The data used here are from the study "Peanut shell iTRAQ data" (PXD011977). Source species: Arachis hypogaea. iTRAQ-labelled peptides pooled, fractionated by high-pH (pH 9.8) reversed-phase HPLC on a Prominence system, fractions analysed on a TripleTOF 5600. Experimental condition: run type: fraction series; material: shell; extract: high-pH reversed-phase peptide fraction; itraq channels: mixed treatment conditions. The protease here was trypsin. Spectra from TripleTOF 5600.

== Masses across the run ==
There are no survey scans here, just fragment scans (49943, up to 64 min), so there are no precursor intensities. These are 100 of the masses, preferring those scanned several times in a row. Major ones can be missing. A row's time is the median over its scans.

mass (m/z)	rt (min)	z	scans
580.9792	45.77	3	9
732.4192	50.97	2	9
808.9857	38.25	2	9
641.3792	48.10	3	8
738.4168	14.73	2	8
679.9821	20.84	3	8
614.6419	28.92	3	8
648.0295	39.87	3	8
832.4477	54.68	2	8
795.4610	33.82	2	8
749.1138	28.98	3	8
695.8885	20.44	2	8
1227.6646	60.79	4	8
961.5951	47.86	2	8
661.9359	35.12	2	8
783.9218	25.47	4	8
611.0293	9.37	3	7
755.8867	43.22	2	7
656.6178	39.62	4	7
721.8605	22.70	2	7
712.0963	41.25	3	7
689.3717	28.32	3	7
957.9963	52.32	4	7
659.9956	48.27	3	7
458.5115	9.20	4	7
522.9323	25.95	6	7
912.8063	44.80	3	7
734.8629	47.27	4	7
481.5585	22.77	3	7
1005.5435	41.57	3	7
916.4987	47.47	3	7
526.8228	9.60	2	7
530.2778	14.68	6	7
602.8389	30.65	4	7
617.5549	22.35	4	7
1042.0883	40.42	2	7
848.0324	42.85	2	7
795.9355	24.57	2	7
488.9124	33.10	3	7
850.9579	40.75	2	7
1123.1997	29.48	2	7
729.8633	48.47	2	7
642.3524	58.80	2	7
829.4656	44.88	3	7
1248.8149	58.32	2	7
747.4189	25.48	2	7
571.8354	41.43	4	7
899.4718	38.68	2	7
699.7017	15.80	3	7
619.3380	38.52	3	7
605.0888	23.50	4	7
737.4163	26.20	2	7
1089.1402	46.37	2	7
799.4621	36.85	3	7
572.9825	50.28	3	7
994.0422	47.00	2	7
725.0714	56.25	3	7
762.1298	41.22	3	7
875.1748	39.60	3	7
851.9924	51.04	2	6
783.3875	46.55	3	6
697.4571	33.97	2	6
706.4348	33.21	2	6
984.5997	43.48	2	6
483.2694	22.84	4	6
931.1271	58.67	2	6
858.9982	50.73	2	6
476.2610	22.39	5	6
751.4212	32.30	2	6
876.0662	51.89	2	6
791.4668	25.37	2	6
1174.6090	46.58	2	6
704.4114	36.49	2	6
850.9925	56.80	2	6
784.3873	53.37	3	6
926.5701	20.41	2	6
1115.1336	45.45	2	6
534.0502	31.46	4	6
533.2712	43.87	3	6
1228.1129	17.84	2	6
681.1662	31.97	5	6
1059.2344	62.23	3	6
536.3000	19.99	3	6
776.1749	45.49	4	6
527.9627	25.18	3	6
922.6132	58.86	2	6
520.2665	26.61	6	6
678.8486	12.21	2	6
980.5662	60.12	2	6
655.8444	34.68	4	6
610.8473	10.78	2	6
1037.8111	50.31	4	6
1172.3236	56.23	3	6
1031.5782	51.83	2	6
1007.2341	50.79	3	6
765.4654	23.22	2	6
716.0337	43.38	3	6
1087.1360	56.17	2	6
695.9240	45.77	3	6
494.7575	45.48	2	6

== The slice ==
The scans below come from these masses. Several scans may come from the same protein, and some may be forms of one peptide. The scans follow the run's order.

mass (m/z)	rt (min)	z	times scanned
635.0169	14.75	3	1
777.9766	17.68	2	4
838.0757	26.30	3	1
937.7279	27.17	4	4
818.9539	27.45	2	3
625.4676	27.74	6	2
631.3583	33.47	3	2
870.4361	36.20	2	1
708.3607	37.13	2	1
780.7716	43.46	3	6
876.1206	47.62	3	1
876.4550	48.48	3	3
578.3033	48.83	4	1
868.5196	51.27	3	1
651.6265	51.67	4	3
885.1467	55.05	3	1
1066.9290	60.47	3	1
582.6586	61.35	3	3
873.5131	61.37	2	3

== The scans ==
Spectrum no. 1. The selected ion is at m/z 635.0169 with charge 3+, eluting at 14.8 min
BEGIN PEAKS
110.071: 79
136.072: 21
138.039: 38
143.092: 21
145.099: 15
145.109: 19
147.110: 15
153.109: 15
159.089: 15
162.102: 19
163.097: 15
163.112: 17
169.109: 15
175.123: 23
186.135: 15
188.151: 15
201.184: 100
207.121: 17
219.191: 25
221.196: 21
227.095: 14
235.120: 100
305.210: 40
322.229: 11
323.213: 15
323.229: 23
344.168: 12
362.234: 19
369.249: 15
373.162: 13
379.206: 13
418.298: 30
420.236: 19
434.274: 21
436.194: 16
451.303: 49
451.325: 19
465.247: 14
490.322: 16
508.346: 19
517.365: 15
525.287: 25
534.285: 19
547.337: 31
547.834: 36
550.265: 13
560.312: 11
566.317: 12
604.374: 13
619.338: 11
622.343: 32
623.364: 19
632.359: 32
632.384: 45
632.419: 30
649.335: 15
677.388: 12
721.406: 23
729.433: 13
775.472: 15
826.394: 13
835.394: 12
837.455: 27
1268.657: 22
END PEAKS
Candidate: [+304.2054]-IVDPHTVDVDGK[+304.2054]
Confidence: 99%
Protein: Glutathione reductase (Ahy_B06g079905, A0A444YGG9)
Assigned peaks: 451.325 [y1], 508.346 [y2], 623.364 [y3], 837.455 [y5], 418.298 [b1], 517.365 [b2], 632.384 [b3], 729.433 [b4], 110.071 [H immonium], 305.210 [intact tag]

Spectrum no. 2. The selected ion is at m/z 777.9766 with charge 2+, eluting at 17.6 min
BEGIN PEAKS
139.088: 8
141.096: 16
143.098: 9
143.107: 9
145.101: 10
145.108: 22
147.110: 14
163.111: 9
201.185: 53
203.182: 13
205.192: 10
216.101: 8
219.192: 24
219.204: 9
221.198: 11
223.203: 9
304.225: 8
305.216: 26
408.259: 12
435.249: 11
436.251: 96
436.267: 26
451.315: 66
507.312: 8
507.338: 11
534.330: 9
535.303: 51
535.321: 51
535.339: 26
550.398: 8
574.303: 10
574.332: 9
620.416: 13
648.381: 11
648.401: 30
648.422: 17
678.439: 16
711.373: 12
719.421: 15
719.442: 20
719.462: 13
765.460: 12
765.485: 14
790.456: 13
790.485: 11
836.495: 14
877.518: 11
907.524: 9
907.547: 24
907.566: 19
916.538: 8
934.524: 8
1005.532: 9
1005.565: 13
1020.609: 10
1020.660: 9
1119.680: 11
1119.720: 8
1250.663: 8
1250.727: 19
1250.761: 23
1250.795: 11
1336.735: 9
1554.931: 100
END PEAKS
Candidate: [+304.2054]-MVIAASGAVK[+304.2054]
Confidence: 99%
Protein: mitochondrial processing peptidase (Ahy_A07g035393, A0A445CDV5)
Assigned peaks: 451.315 [y1], 550.398 [y2], 678.439 [y4], 765.485 [y5], 907.547 [y7], 1119.720 [y9], 436.251 [b1], 535.321 [b2], 648.401 [b3], 719.442 [b4], 790.485 [b5], 877.518 [b6], 934.524 [b7], 1005.565 [b8], 916.538 [b7-H2O], 408.259 [a1], 620.416 [a3]

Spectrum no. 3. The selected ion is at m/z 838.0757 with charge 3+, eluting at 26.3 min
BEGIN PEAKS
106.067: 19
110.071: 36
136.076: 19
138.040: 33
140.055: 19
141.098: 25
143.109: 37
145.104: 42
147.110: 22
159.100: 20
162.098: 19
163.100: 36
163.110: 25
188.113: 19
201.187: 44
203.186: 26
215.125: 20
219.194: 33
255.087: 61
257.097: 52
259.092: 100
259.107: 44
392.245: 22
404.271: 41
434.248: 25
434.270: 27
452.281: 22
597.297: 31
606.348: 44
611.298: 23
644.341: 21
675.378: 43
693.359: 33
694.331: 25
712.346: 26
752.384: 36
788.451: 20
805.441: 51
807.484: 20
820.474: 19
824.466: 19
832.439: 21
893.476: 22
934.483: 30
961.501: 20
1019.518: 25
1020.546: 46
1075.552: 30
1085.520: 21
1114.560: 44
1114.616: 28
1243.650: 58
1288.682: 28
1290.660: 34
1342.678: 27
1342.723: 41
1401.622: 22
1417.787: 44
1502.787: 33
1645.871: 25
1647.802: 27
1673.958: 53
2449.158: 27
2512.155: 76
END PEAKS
Candidate: [+304.2054]-ELEEEIENM[+15.9949]GGHLNAYTSR
Confidence: 90%
Protein: mitochondrial processing peptidase (Ahy_A07g035393, A0A445CDV5)
Assigned peaks: 961.501 [y8], 1075.552 [y10], 805.441 [b4], 934.483 [b5], 1290.660 [b8], 694.331 [y6-NH3], 110.071 [H immonium], 136.076 [Y immonium]

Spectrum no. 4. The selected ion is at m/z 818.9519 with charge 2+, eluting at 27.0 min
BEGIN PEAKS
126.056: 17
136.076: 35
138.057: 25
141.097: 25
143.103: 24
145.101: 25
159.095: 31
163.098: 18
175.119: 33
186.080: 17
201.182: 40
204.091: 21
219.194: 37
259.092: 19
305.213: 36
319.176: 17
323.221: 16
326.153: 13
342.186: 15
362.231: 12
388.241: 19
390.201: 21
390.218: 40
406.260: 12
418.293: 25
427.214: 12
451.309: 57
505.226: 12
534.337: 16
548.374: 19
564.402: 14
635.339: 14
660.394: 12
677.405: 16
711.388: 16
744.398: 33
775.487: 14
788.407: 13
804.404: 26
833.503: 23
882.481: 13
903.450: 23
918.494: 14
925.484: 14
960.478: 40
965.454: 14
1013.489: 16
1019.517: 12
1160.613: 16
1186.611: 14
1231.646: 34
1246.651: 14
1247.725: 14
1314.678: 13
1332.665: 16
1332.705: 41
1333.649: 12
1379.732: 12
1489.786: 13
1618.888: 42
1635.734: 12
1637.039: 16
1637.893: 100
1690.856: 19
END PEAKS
Candidate: [+304.2054]-TATVGVWIDAGSR
Confidence: 99%
Protein: mitochondrial processing peptidase (Ahy_A07g035393, A0A445CDV5)
Assigned peaks: 175.119 [y1], 319.176 [y3], 804.404 [y7], 903.450 [y8], 960.478 [y9], 1160.613 [y11], 1231.646 [y12], 406.260 [b1], 677.405 [b4], 833.503 [b6], 305.213 [intact tag]

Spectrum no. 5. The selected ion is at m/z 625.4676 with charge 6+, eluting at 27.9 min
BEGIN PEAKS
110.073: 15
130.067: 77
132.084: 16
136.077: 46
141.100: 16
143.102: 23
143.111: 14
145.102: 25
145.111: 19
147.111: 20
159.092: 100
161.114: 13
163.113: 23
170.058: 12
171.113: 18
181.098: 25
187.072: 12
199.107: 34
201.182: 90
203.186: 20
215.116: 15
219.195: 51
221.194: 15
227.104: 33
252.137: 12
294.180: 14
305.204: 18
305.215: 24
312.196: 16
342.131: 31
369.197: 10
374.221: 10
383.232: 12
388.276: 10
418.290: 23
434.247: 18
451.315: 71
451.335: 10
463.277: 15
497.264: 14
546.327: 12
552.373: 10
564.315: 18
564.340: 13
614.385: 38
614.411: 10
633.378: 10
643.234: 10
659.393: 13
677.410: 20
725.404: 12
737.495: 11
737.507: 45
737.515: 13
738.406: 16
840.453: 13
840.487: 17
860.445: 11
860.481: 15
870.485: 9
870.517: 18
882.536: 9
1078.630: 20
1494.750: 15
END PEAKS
Candidate: [+304.2054]-K[+304.2054]PEDWDDEEDGEWTAPTIANPEYK[+304.2054]
Confidence: 90%
Protein: Calreticulin (Ahy_A09g044816, A0A445BKU9)
Assigned peaks: 451.315 [y1], 614.385 [y2], 840.487 [y4], 737.515 [b1], 1078.630 [b4], 1494.750 [b7], 725.404 [y3-H2O], 342.131 [int PED], 383.232 [int APTI], 643.234 [int PEDWD], 136.077 [Y immonium], 159.092 [W immonium]

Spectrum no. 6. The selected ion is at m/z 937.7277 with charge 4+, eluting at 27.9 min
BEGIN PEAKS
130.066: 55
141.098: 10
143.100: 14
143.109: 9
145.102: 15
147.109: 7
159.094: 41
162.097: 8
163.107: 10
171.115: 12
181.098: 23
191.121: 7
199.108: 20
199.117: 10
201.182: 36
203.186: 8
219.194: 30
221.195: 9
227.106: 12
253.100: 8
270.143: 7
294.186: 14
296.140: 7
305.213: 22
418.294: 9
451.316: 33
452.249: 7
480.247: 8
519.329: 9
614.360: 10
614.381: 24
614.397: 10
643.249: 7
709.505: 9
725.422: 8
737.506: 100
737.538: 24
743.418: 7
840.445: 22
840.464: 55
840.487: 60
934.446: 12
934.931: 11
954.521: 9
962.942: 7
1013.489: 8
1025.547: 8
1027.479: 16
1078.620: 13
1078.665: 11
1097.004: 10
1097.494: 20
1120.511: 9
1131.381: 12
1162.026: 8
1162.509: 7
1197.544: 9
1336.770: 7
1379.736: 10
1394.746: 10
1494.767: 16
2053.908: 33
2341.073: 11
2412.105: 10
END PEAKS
The same neutral mass as scan 5, in a different charge state and at about the same time. Recurring here: scan 5's b1, b4, b7, y1, y2 and y4.
Candidate: [+304.2054]-K[+304.2054]PEDWDDEEDGEWTAPTIANPEYK[+304.2054]
Confidence: 99%
Protein: Calreticulin (Ahy_A09g044816, A0A445BKU9)
Assigned peaks: 451.316 [y1], 614.381 [y2], 743.418 [y3], 840.487 [y4], 954.521 [y5], 1025.547 [y6], 737.506 [b1], 1078.620 [b4], 1379.736 [b6], 1494.767 [b7], 934.446 [b10^2], 962.942 [b11^2], 2053.908 [b12], 1027.479 [b12^2], 1120.511 [b13^2], 2341.073 [b14], 2412.105 [b15], 725.422 [y3-H2O], 1162.026 [b14-H2O^2], 1162.509 [b14-NH3^2], 1197.544 [b15-H2O^2], 709.505 [a1], 199.108 [int PT], 270.143 [int TAP], 159.094 [W immonium], 305.213 [intact tag]

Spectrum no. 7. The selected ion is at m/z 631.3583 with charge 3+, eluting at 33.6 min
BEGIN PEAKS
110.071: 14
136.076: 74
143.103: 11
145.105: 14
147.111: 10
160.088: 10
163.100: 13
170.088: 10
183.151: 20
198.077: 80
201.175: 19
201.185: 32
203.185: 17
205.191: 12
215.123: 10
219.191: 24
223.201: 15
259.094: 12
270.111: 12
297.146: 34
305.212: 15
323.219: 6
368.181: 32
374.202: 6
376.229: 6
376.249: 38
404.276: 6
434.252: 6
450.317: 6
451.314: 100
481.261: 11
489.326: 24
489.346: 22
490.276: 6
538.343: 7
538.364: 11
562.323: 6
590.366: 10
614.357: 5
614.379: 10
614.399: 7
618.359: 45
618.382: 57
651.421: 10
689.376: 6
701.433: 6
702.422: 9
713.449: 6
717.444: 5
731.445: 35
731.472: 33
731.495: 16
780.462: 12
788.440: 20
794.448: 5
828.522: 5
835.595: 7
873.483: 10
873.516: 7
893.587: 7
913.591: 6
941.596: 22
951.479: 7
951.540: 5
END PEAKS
Candidate: [+304.2054]-ALELPLYSSYK[+304.2054]
Confidence: 99%
Protein: riboflavin kinase (Ahy_A03g011695, A0A445DRG8)
Assigned peaks: 451.314 [y1], 614.379 [y2], 788.440 [y4], 376.249 [b1], 489.326 [b2], 618.382 [b3], 731.472 [b4], 828.522 [b5], 941.596 [b6], 713.449 [b4-H2O], 136.076 [Y immonium], 305.212 [intact tag]

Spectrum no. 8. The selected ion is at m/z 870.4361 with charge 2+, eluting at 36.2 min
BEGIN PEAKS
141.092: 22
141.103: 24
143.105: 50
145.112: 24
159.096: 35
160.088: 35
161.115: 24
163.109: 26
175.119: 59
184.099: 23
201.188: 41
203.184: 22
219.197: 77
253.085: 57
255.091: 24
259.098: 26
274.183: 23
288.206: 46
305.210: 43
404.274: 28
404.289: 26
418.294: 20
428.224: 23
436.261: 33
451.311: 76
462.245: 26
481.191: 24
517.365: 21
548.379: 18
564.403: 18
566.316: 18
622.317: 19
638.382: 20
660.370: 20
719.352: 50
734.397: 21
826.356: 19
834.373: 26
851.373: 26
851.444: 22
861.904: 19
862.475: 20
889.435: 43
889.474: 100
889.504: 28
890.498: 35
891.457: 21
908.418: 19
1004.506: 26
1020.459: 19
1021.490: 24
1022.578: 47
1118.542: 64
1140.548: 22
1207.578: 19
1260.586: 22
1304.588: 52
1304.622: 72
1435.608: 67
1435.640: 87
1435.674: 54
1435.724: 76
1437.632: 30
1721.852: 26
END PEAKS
Candidate: [+304.2054]-MGENDGIWAWTR
Confidence: 99%
Protein: Serine/threonine-protein phosphatase (Ahy_A02g006024, A0A445E8Z0)
Assigned peaks: 175.119 [y1], 462.245 [y3], 719.352 [y5], 889.474 [y7], 1004.506 [y8], 1118.542 [y9], 1304.588 [y11], 436.261 [b1], 622.317 [b3], 851.373 [b5], 908.418 [b6], 1021.490 [b7], 1207.578 [b8], 834.373 [b5-NH3], 1260.586 [b9-H2O], 861.904 [precursor-NH3^2]

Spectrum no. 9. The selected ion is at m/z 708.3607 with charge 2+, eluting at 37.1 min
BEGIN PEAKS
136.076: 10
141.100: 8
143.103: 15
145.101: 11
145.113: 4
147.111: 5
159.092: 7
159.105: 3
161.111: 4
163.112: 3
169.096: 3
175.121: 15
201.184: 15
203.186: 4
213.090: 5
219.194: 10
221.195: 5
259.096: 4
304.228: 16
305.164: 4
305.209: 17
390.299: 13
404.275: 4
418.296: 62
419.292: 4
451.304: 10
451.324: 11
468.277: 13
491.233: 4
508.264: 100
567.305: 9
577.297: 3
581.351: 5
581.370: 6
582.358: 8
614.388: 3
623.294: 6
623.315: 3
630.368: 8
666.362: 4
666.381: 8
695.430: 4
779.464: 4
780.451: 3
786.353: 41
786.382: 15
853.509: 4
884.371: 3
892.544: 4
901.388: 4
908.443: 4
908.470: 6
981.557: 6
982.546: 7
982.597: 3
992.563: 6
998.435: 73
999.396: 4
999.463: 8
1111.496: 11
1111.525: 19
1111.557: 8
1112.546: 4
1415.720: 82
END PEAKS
Candidate: [+304.2054]-LPDYN[+0.9840]WFR
Confidence: 99%
Protein: mitochondrial processing peptidase (Ahy_A07g035393, A0A445CDV5)
Assigned peaks: 175.121 [y1], 508.264 [y3], 623.294 [y4], 786.353 [y5], 901.388 [y6], 998.435 [y7], 418.296 [b1], 630.368 [b3], 908.470 [b5], 305.164 [y2-NH3], 491.233 [y3-NH3], 884.371 [y6-NH3], 390.299 [a1], 1415.720 [precursor], 136.076 [Y immonium], 159.092 [W immonium], 305.209 [intact tag]

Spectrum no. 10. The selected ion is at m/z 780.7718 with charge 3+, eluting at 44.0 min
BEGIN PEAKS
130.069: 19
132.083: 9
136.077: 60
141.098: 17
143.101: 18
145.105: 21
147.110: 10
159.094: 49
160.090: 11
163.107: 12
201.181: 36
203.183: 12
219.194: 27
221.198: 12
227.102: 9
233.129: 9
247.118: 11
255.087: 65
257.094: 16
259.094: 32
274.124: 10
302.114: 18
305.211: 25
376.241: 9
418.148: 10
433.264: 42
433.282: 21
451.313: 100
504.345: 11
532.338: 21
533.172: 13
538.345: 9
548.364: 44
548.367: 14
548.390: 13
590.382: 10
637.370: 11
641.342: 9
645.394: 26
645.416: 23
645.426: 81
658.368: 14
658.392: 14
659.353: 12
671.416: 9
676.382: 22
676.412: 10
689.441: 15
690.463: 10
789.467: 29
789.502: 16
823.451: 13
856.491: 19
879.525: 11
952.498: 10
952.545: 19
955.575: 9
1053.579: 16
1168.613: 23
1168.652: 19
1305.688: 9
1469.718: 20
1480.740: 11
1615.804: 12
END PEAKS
Candidate: [+304.2054]-QVGSLYTDWDLLPPK[+304.2054]
Confidence: 99%
Protein: Calreticulin (Ahy_A09g044816, A0A445BKU9)
Assigned peaks: 451.313 [y1], 548.367 [y2], 645.426 [y3], 433.264 [b1], 532.338 [b2], 676.382 [b4], 789.467 [b5], 952.545 [b6], 1053.579 [b7], 1168.613 [b8], 1469.718 [b10], 658.392 [b4-H2O], 659.353 [b4-NH3], 504.345 [a2], 136.077 [Y immonium], 159.094 [W immonium], 305.211 [intact tag]

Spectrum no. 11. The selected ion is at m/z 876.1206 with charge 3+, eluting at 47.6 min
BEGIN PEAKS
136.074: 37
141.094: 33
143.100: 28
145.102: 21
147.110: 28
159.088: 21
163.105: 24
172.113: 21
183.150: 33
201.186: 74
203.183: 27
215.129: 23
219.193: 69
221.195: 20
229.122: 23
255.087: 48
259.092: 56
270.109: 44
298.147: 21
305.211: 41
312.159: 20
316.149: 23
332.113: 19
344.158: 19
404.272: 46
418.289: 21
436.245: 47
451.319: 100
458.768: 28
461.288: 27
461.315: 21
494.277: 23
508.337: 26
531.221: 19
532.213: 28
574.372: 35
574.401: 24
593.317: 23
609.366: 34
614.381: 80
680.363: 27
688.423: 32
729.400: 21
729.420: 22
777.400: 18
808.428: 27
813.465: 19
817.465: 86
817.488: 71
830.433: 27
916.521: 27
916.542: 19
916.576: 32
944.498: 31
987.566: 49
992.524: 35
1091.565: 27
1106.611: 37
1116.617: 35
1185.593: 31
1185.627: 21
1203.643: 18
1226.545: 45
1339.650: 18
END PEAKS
Candidate: [+304.2054]-VGINEVAESMMAFNTNYK[+304.2054]
Confidence: 90%
Protein: mitochondrial processing peptidase (Ahy_A07g035393, A0A445CDV5)
Assigned peaks: 451.319 [y1], 614.381 [y2], 404.272 [b1], 574.372 [b3], 688.423 [b4], 817.465 [b5], 916.542 [b6], 987.566 [b7], 1116.617 [b8], 1203.643 [b9], 1185.627 [b9-H2O], 136.074 [Y immonium], 305.211 [intact tag]

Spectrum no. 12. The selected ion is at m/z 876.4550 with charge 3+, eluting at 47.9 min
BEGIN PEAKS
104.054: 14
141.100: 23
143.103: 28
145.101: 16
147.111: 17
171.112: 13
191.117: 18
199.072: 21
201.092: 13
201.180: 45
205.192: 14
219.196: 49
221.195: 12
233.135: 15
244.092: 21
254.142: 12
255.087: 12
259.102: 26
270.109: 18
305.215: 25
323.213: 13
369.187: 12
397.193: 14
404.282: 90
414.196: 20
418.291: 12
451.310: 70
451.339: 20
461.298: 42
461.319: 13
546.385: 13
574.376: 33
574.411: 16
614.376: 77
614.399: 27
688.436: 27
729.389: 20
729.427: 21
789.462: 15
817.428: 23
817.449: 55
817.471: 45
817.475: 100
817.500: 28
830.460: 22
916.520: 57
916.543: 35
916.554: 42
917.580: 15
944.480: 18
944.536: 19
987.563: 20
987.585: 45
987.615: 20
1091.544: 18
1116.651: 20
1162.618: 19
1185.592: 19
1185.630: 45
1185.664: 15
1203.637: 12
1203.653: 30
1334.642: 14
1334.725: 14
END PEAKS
Against scan 11, the neutral mass is about 1.00 Da heavier. The peaks in common include scan 11's b3, b4, b5, b6, b7, b9, y1 and y2.
Candidate: [+304.2054]-VGINEVAESMMAFNTN[+0.9840]YK[+304.2054]
Confidence: 95%
Protein: mitochondrial processing peptidase (Ahy_A07g035393, A0A445CDV5)
Assigned peaks: 451.310 [y1], 614.376 [y2], 830.460 [y4], 1162.618 [y7], 404.282 [b1], 461.298 [b2], 574.376 [b3], 688.436 [b4], 817.471 [b5], 916.543 [b6], 987.585 [b7], 1203.653 [b9], 1185.630 [b9-H2O], 546.385 [a3], 414.196 [int GINE], 104.054 [M immonium], 305.215 [intact tag]

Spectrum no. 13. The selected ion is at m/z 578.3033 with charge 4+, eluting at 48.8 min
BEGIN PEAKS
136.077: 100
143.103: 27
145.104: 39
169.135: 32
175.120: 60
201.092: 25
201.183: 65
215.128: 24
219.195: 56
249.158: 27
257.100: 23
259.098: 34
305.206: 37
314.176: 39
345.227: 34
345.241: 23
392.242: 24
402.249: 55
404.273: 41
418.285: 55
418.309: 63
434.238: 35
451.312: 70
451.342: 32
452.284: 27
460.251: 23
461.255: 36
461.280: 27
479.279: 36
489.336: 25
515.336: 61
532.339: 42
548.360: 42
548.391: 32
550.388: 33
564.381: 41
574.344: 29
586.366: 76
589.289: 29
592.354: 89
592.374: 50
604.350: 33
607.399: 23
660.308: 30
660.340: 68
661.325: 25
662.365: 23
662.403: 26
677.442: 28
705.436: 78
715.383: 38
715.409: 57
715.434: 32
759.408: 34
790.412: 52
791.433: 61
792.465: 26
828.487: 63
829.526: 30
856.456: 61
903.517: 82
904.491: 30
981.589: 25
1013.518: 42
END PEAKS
Candidate: [+304.2054]-SSLLLYIDGTSPVAEDIGR
Confidence: 99%
Protein: mitochondrial processing peptidase (Ahy_A07g035393, A0A445CDV5)
Assigned peaks: 175.120 [y1], 345.227 [y3], 460.251 [y4], 589.289 [y5], 660.340 [y6], 759.408 [y7], 856.456 [y8], 392.242 [b1], 479.279 [b2], 592.354 [b3], 705.436 [b4], 981.589 [b6], 574.344 [b3-H2O], 136.077 [Y immonium]

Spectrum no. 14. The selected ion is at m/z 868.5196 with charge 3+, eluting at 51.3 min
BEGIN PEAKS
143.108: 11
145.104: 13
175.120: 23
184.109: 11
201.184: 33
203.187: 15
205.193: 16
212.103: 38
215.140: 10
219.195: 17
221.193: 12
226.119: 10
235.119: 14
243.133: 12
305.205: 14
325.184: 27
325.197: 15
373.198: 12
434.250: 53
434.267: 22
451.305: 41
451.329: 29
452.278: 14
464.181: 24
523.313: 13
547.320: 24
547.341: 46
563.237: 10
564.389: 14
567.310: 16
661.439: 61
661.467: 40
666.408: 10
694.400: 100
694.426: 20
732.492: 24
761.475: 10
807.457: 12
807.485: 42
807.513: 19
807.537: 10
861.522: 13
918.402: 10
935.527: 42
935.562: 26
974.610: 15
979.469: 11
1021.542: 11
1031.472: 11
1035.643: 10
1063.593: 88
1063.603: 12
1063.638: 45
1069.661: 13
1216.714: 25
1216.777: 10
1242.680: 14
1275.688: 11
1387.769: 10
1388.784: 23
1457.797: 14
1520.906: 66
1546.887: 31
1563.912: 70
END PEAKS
Candidate: [+304.2054]-EIFLQQPNLLELEAPIK[+304.2054]
Confidence: 99%
Protein: Serine/threonine-protein phosphatase (DS421_19g654240, A0A6B9V7B2)
Assigned peaks: 564.389 [y2], 661.467 [y3], 732.492 [y4], 861.522 [y5], 974.610 [y6], 1216.714 [y8], 434.250 [b1], 547.341 [b2], 694.400 [b3], 807.485 [b4], 935.562 [b5], 1063.603 [b6], 1387.769 [b9], 666.408 [a3], 325.184 [int PNL], 567.310 [int PNLLE]

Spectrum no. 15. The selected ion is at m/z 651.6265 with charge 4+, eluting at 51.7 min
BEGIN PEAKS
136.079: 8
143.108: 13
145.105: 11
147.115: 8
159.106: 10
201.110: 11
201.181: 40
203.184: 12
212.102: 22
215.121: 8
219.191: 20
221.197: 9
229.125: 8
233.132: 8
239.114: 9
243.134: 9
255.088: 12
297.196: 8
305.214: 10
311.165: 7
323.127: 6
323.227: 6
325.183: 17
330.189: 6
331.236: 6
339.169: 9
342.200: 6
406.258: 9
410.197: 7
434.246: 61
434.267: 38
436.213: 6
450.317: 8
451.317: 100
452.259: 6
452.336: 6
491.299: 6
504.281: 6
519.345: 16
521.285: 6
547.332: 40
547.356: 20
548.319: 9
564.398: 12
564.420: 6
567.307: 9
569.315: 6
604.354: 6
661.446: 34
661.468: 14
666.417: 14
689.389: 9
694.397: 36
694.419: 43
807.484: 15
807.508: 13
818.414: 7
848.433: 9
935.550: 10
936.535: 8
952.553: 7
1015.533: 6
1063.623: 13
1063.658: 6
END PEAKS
The same neutral mass as scan 14, in a different charge state and at about the same time. Recurring here: that scan's b1, b2, b3, b4, b5, b6 and y2.
Candidate: [+304.2054]-EIFLQQPNLLELEAPIK[+304.2054]
Confidence: 99%
Protein: Serine/threonine-protein phosphatase (DS421_19g654240, A0A6B9V7B2)
Assigned peaks: 451.317 [y1], 564.398 [y2], 661.446 [y3], 331.236 [y3^2], 434.246 [b1], 547.332 [b2], 694.397 [b3], 807.484 [b4], 935.550 [b5], 1063.623 [b6], 406.258 [a1], 519.345 [a2], 666.417 [a3], 325.183 [int PNL], 567.307 [int PNLLE]

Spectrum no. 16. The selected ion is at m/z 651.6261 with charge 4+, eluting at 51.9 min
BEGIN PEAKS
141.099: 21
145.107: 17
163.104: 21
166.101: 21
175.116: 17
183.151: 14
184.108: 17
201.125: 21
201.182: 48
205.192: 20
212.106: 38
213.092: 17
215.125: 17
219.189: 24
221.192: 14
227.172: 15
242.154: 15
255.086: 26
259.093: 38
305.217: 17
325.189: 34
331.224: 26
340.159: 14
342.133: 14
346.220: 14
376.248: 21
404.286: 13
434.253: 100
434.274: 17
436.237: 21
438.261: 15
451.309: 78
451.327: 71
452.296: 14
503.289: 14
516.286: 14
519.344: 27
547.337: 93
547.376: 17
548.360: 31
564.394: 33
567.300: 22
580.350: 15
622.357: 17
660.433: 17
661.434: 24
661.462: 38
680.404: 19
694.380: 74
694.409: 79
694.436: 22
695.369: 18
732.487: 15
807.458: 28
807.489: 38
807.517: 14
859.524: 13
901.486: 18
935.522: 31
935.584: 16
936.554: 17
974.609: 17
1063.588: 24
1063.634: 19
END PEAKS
Same precursor as scan 15 and at about the same time. Recurring here: that scan's b1, b2, b3, b4, y1 and y2.
Candidate: [+304.2054]-EIFLQQPNLLELEAPIK[+304.2054]
Confidence: 99%
Protein: Serine/threonine-protein phosphatase (DS421_19g654240, A0A6B9V7B2)
Assigned peaks: 451.327 [y1], 564.394 [y2], 661.462 [y3], 732.487 [y4], 974.609 [y6], 434.253 [b1], 547.337 [b2], 694.409 [b3], 807.489 [b4], 1063.588 [b6], 547.376 [y2-NH3], 519.344 [a2], 325.189 [int PNL], 340.159 [int QPN]

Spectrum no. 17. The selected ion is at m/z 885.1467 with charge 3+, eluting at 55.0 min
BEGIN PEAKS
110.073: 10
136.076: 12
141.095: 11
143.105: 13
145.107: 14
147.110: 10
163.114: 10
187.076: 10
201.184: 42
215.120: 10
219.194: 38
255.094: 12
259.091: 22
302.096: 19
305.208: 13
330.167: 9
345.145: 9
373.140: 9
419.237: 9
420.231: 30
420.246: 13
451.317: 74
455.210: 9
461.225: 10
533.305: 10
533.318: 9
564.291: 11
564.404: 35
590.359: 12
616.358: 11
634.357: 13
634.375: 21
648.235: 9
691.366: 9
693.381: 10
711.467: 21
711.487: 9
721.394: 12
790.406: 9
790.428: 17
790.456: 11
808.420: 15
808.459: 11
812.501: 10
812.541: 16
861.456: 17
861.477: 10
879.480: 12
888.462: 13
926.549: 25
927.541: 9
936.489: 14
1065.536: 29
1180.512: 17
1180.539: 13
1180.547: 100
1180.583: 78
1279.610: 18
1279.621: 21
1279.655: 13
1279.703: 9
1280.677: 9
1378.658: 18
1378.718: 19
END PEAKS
Candidate: [+304.2054]-DLTSSAGEDVVFAMNTFIK[+304.2054]
Confidence: 99%
Protein: DUF760 domain-containing protein (Ahy_A08g037738, A0A445BRM7)
Assigned peaks: 451.317 [y1], 564.404 [y2], 711.467 [y3], 812.501 [y4], 926.549 [y5], 420.246 [b1], 533.318 [b2], 634.375 [b3], 721.394 [b4], 808.420 [b5], 879.480 [b6], 936.489 [b7], 1065.536 [b8], 1180.547 [b9], 1279.621 [b10], 1378.718 [b11], 616.358 [b3-H2O], 790.428 [b5-H2O], 861.456 [b6-H2O], 302.096 [int GED], 305.208 [intact tag]

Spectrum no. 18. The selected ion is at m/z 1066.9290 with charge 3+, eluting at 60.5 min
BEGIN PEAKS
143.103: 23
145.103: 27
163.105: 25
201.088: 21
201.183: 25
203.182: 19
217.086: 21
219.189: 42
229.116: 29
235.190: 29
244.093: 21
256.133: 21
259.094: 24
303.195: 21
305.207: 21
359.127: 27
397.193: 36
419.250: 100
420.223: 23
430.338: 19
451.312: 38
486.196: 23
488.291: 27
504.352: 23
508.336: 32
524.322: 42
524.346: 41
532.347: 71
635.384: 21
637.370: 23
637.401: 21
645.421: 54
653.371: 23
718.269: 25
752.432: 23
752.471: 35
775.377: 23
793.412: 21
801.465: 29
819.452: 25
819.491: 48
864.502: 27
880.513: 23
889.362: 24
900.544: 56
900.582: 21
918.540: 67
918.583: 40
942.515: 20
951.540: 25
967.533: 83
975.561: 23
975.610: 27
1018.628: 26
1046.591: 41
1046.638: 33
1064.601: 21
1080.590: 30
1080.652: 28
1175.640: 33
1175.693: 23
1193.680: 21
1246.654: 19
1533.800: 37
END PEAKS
Candidate: [+304.2054]-NILSSVGAEADDGM[+15.9949]IDLLLSQVEGK[+304.2054]
Confidence: 99%
Protein: 60S acidic ribosomal protein (Ahy_A01g004004, A0A445EUK7)
Assigned peaks: 451.312 [y1], 508.336 [y2], 637.370 [y3], 864.502 [y5], 951.540 [y6], 1064.601 [y7], 419.250 [b1], 532.347 [b2], 645.421 [b3], 819.491 [b5], 918.540 [b6], 975.561 [b7], 1046.591 [b8], 1175.640 [b9], 1533.800 [b13], 801.465 [b5-H2O], 900.544 [b6-H2O], 504.352 [a2], 305.207 [intact tag]

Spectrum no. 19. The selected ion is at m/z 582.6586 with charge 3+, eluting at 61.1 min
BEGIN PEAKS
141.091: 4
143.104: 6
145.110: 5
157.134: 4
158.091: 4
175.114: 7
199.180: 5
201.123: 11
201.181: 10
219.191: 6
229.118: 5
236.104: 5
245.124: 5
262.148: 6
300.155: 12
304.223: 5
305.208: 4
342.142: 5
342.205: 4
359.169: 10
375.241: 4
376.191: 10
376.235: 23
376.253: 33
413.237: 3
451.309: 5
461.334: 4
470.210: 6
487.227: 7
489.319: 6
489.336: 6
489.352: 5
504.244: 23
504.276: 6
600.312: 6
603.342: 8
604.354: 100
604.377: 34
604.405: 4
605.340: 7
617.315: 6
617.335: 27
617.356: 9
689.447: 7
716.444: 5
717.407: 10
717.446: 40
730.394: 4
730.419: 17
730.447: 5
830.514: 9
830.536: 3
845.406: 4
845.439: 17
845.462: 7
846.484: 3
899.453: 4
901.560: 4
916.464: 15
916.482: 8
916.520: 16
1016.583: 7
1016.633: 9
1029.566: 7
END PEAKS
Candidate: [+304.2054]-ALDILADILQNSR
Confidence: 99%
Protein: mitochondrial processing peptidase (Ahy_A07g035393, A0A445CDV5)
Assigned peaks: 262.148 [y2], 376.191 [y3], 504.244 [y4], 617.335 [y5], 730.419 [y6], 845.439 [y7], 916.482 [y8], 1029.566 [y9], 376.253 [b1], 489.336 [b2], 604.354 [b3], 717.446 [b4], 830.536 [b5], 901.560 [b6], 1016.583 [b7], 158.091 [y1-NH3], 245.124 [y2-NH3], 359.169 [y3-NH3], 487.227 [y4-NH3], 600.312 [y5-NH3], 899.453 [y8-NH3], 461.334 [a2], 689.447 [a4], 201.123 [int LD-CO], 229.118 [int LD], 300.155 [int LAD], 413.237 [int DILA]

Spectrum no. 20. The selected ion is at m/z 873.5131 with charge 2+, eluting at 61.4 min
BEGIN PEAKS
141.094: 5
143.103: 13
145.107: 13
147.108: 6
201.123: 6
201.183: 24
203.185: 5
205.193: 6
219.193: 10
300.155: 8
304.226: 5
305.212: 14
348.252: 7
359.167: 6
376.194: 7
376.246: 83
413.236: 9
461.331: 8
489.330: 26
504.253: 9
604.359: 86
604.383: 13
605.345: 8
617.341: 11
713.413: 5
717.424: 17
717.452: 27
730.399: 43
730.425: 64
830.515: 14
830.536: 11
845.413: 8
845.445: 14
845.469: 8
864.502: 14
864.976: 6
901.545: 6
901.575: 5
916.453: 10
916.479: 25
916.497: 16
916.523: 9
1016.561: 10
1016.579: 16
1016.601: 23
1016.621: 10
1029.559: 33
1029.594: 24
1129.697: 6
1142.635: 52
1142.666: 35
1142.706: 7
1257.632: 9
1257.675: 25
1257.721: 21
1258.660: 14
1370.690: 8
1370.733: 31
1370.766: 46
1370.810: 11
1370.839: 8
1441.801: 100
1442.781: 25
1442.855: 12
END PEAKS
The same neutral mass as scan 19, at another charge and at about the same time. Shared peaks include that scan's b7, y3, y4, y5, y6, y7, y8 and y9.
Candidate: [+304.2054]-ALDILADILQNSR
Confidence: 99%
Protein: mitochondrial processing peptidase (Ahy_A07g035393, A0A445CDV5)
Assigned peaks: 376.194 [y3], 504.253 [y4], 617.341 [y5], 730.425 [y6], 845.445 [y7], 916.479 [y8], 1029.559 [y9], 1142.666 [y10], 1257.675 [y11], 1370.766 [y12], 376.246 [b1], 489.330 [b2], 604.359 [b3], 717.452 [b4], 830.536 [b5], 901.575 [b6], 1016.601 [b7], 1129.697 [b8], 1370.810 [b10], 359.167 [y3-NH3], 348.252 [a1], 461.331 [a2], 864.502 [precursor-H2O^2], 300.155 [int LAD], 413.236 [int DILA], 305.212 [intact tag]

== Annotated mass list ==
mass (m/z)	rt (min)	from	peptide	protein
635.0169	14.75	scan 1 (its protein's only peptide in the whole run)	[+304.2054]-IVDPHTVDVDGK[+304.2054]	Glutathione reductase (A0A444YGG9) (rests on one peptide)
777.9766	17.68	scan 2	[+304.2054]-MVIAASGAVK[+304.2054]	mitochondrial processing peptidase (A0A445CDV5)
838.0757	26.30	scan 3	[+304.2054]-ELEEEIENM[+15.9949]GGHLNAYTSR	mitochondrial processing peptidase (A0A445CDV5)
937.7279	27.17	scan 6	[+304.2054]-K[+304.2054]PEDWDDEEDGEWTAPTIANPEYK[+304.2054]	Calreticulin (A0A445BKU9)
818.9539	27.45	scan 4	[+304.2054]-TATVGVWIDAGSR	mitochondrial processing peptidase (A0A445CDV5)
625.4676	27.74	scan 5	[+304.2054]-K[+304.2054]PEDWDDEEDGEWTAPTIANPEYK[+304.2054]	Calreticulin (A0A445BKU9)
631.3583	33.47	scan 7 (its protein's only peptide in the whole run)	[+304.2054]-ALELPLYSSYK[+304.2054]	riboflavin kinase (A0A445DRG8) (rests on one peptide)
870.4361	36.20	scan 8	[+304.2054]-MGENDGIWAWTR	Serine/threonine-protein phosphatase (A0A445E8Z0)
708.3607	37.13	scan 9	[+304.2054]-LPDYN[+0.9840]WFR	mitochondrial processing peptidase (A0A445CDV5)
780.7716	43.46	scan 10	[+304.2054]-QVGSLYTDWDLLPPK[+304.2054]	Calreticulin (A0A445BKU9)
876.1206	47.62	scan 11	[+304.2054]-VGINEVAESMMAFNTNYK[+304.2054]	mitochondrial processing peptidase (A0A445CDV5)
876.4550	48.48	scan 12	[+304.2054]-VGINEVAESMMAFNTN[+0.9840]YK[+304.2054]	mitochondrial processing peptidase (A0A445CDV5)
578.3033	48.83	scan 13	[+304.2054]-SSLLLYIDGTSPVAEDIGR	mitochondrial processing peptidase (A0A445CDV5)
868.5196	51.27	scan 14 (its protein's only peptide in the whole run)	[+304.2054]-EIFLQQPNLLELEAPIK[+304.2054]	Serine/threonine-protein phosphatase (A0A6B9V7B2) (rests on one peptide)
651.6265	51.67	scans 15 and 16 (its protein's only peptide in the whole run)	[+304.2054]-EIFLQQPNLLELEAPIK[+304.2054]	Serine/threonine-protein phosphatase (A0A6B9V7B2) (rests on one peptide)
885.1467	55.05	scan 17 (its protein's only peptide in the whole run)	[+304.2054]-DLTSSAGEDVVFAMNTFIK[+304.2054]	DUF760 domain-containing protein (A0A445BRM7) (rests on one peptide)
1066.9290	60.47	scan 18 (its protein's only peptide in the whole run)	[+304.2054]-NILSSVGAEADDGM[+15.9949]IDLLLSQVEGK[+304.2054]	60S acidic ribosomal protein (A0A445EUK7) (rests on one peptide)
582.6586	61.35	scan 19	[+304.2054]-ALDILADILQNSR	mitochondrial processing peptidase (A0A445CDV5)
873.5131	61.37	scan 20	[+304.2054]-ALDILADILQNSR	mitochondrial processing peptidase (A0A445CDV5)

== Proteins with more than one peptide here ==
- Scans 2, 3, 4, 9, 11, 12, 13, 19 and 20: 7 peptides of mitochondrial processing peptidase (Ahy_A07g035393, A0A445CDV5). These scans cover residues 117-129, 157-175, 192-204, 278-287, 382-399, 447-465 and 515-522 of its 530 residues.
- Scans 5, 6 and 10: 2 peptides of Calreticulin (Ahy_A09g044816, A0A445BKU9). These scans cover residues 197-211 and 255-278 of its 417 residues.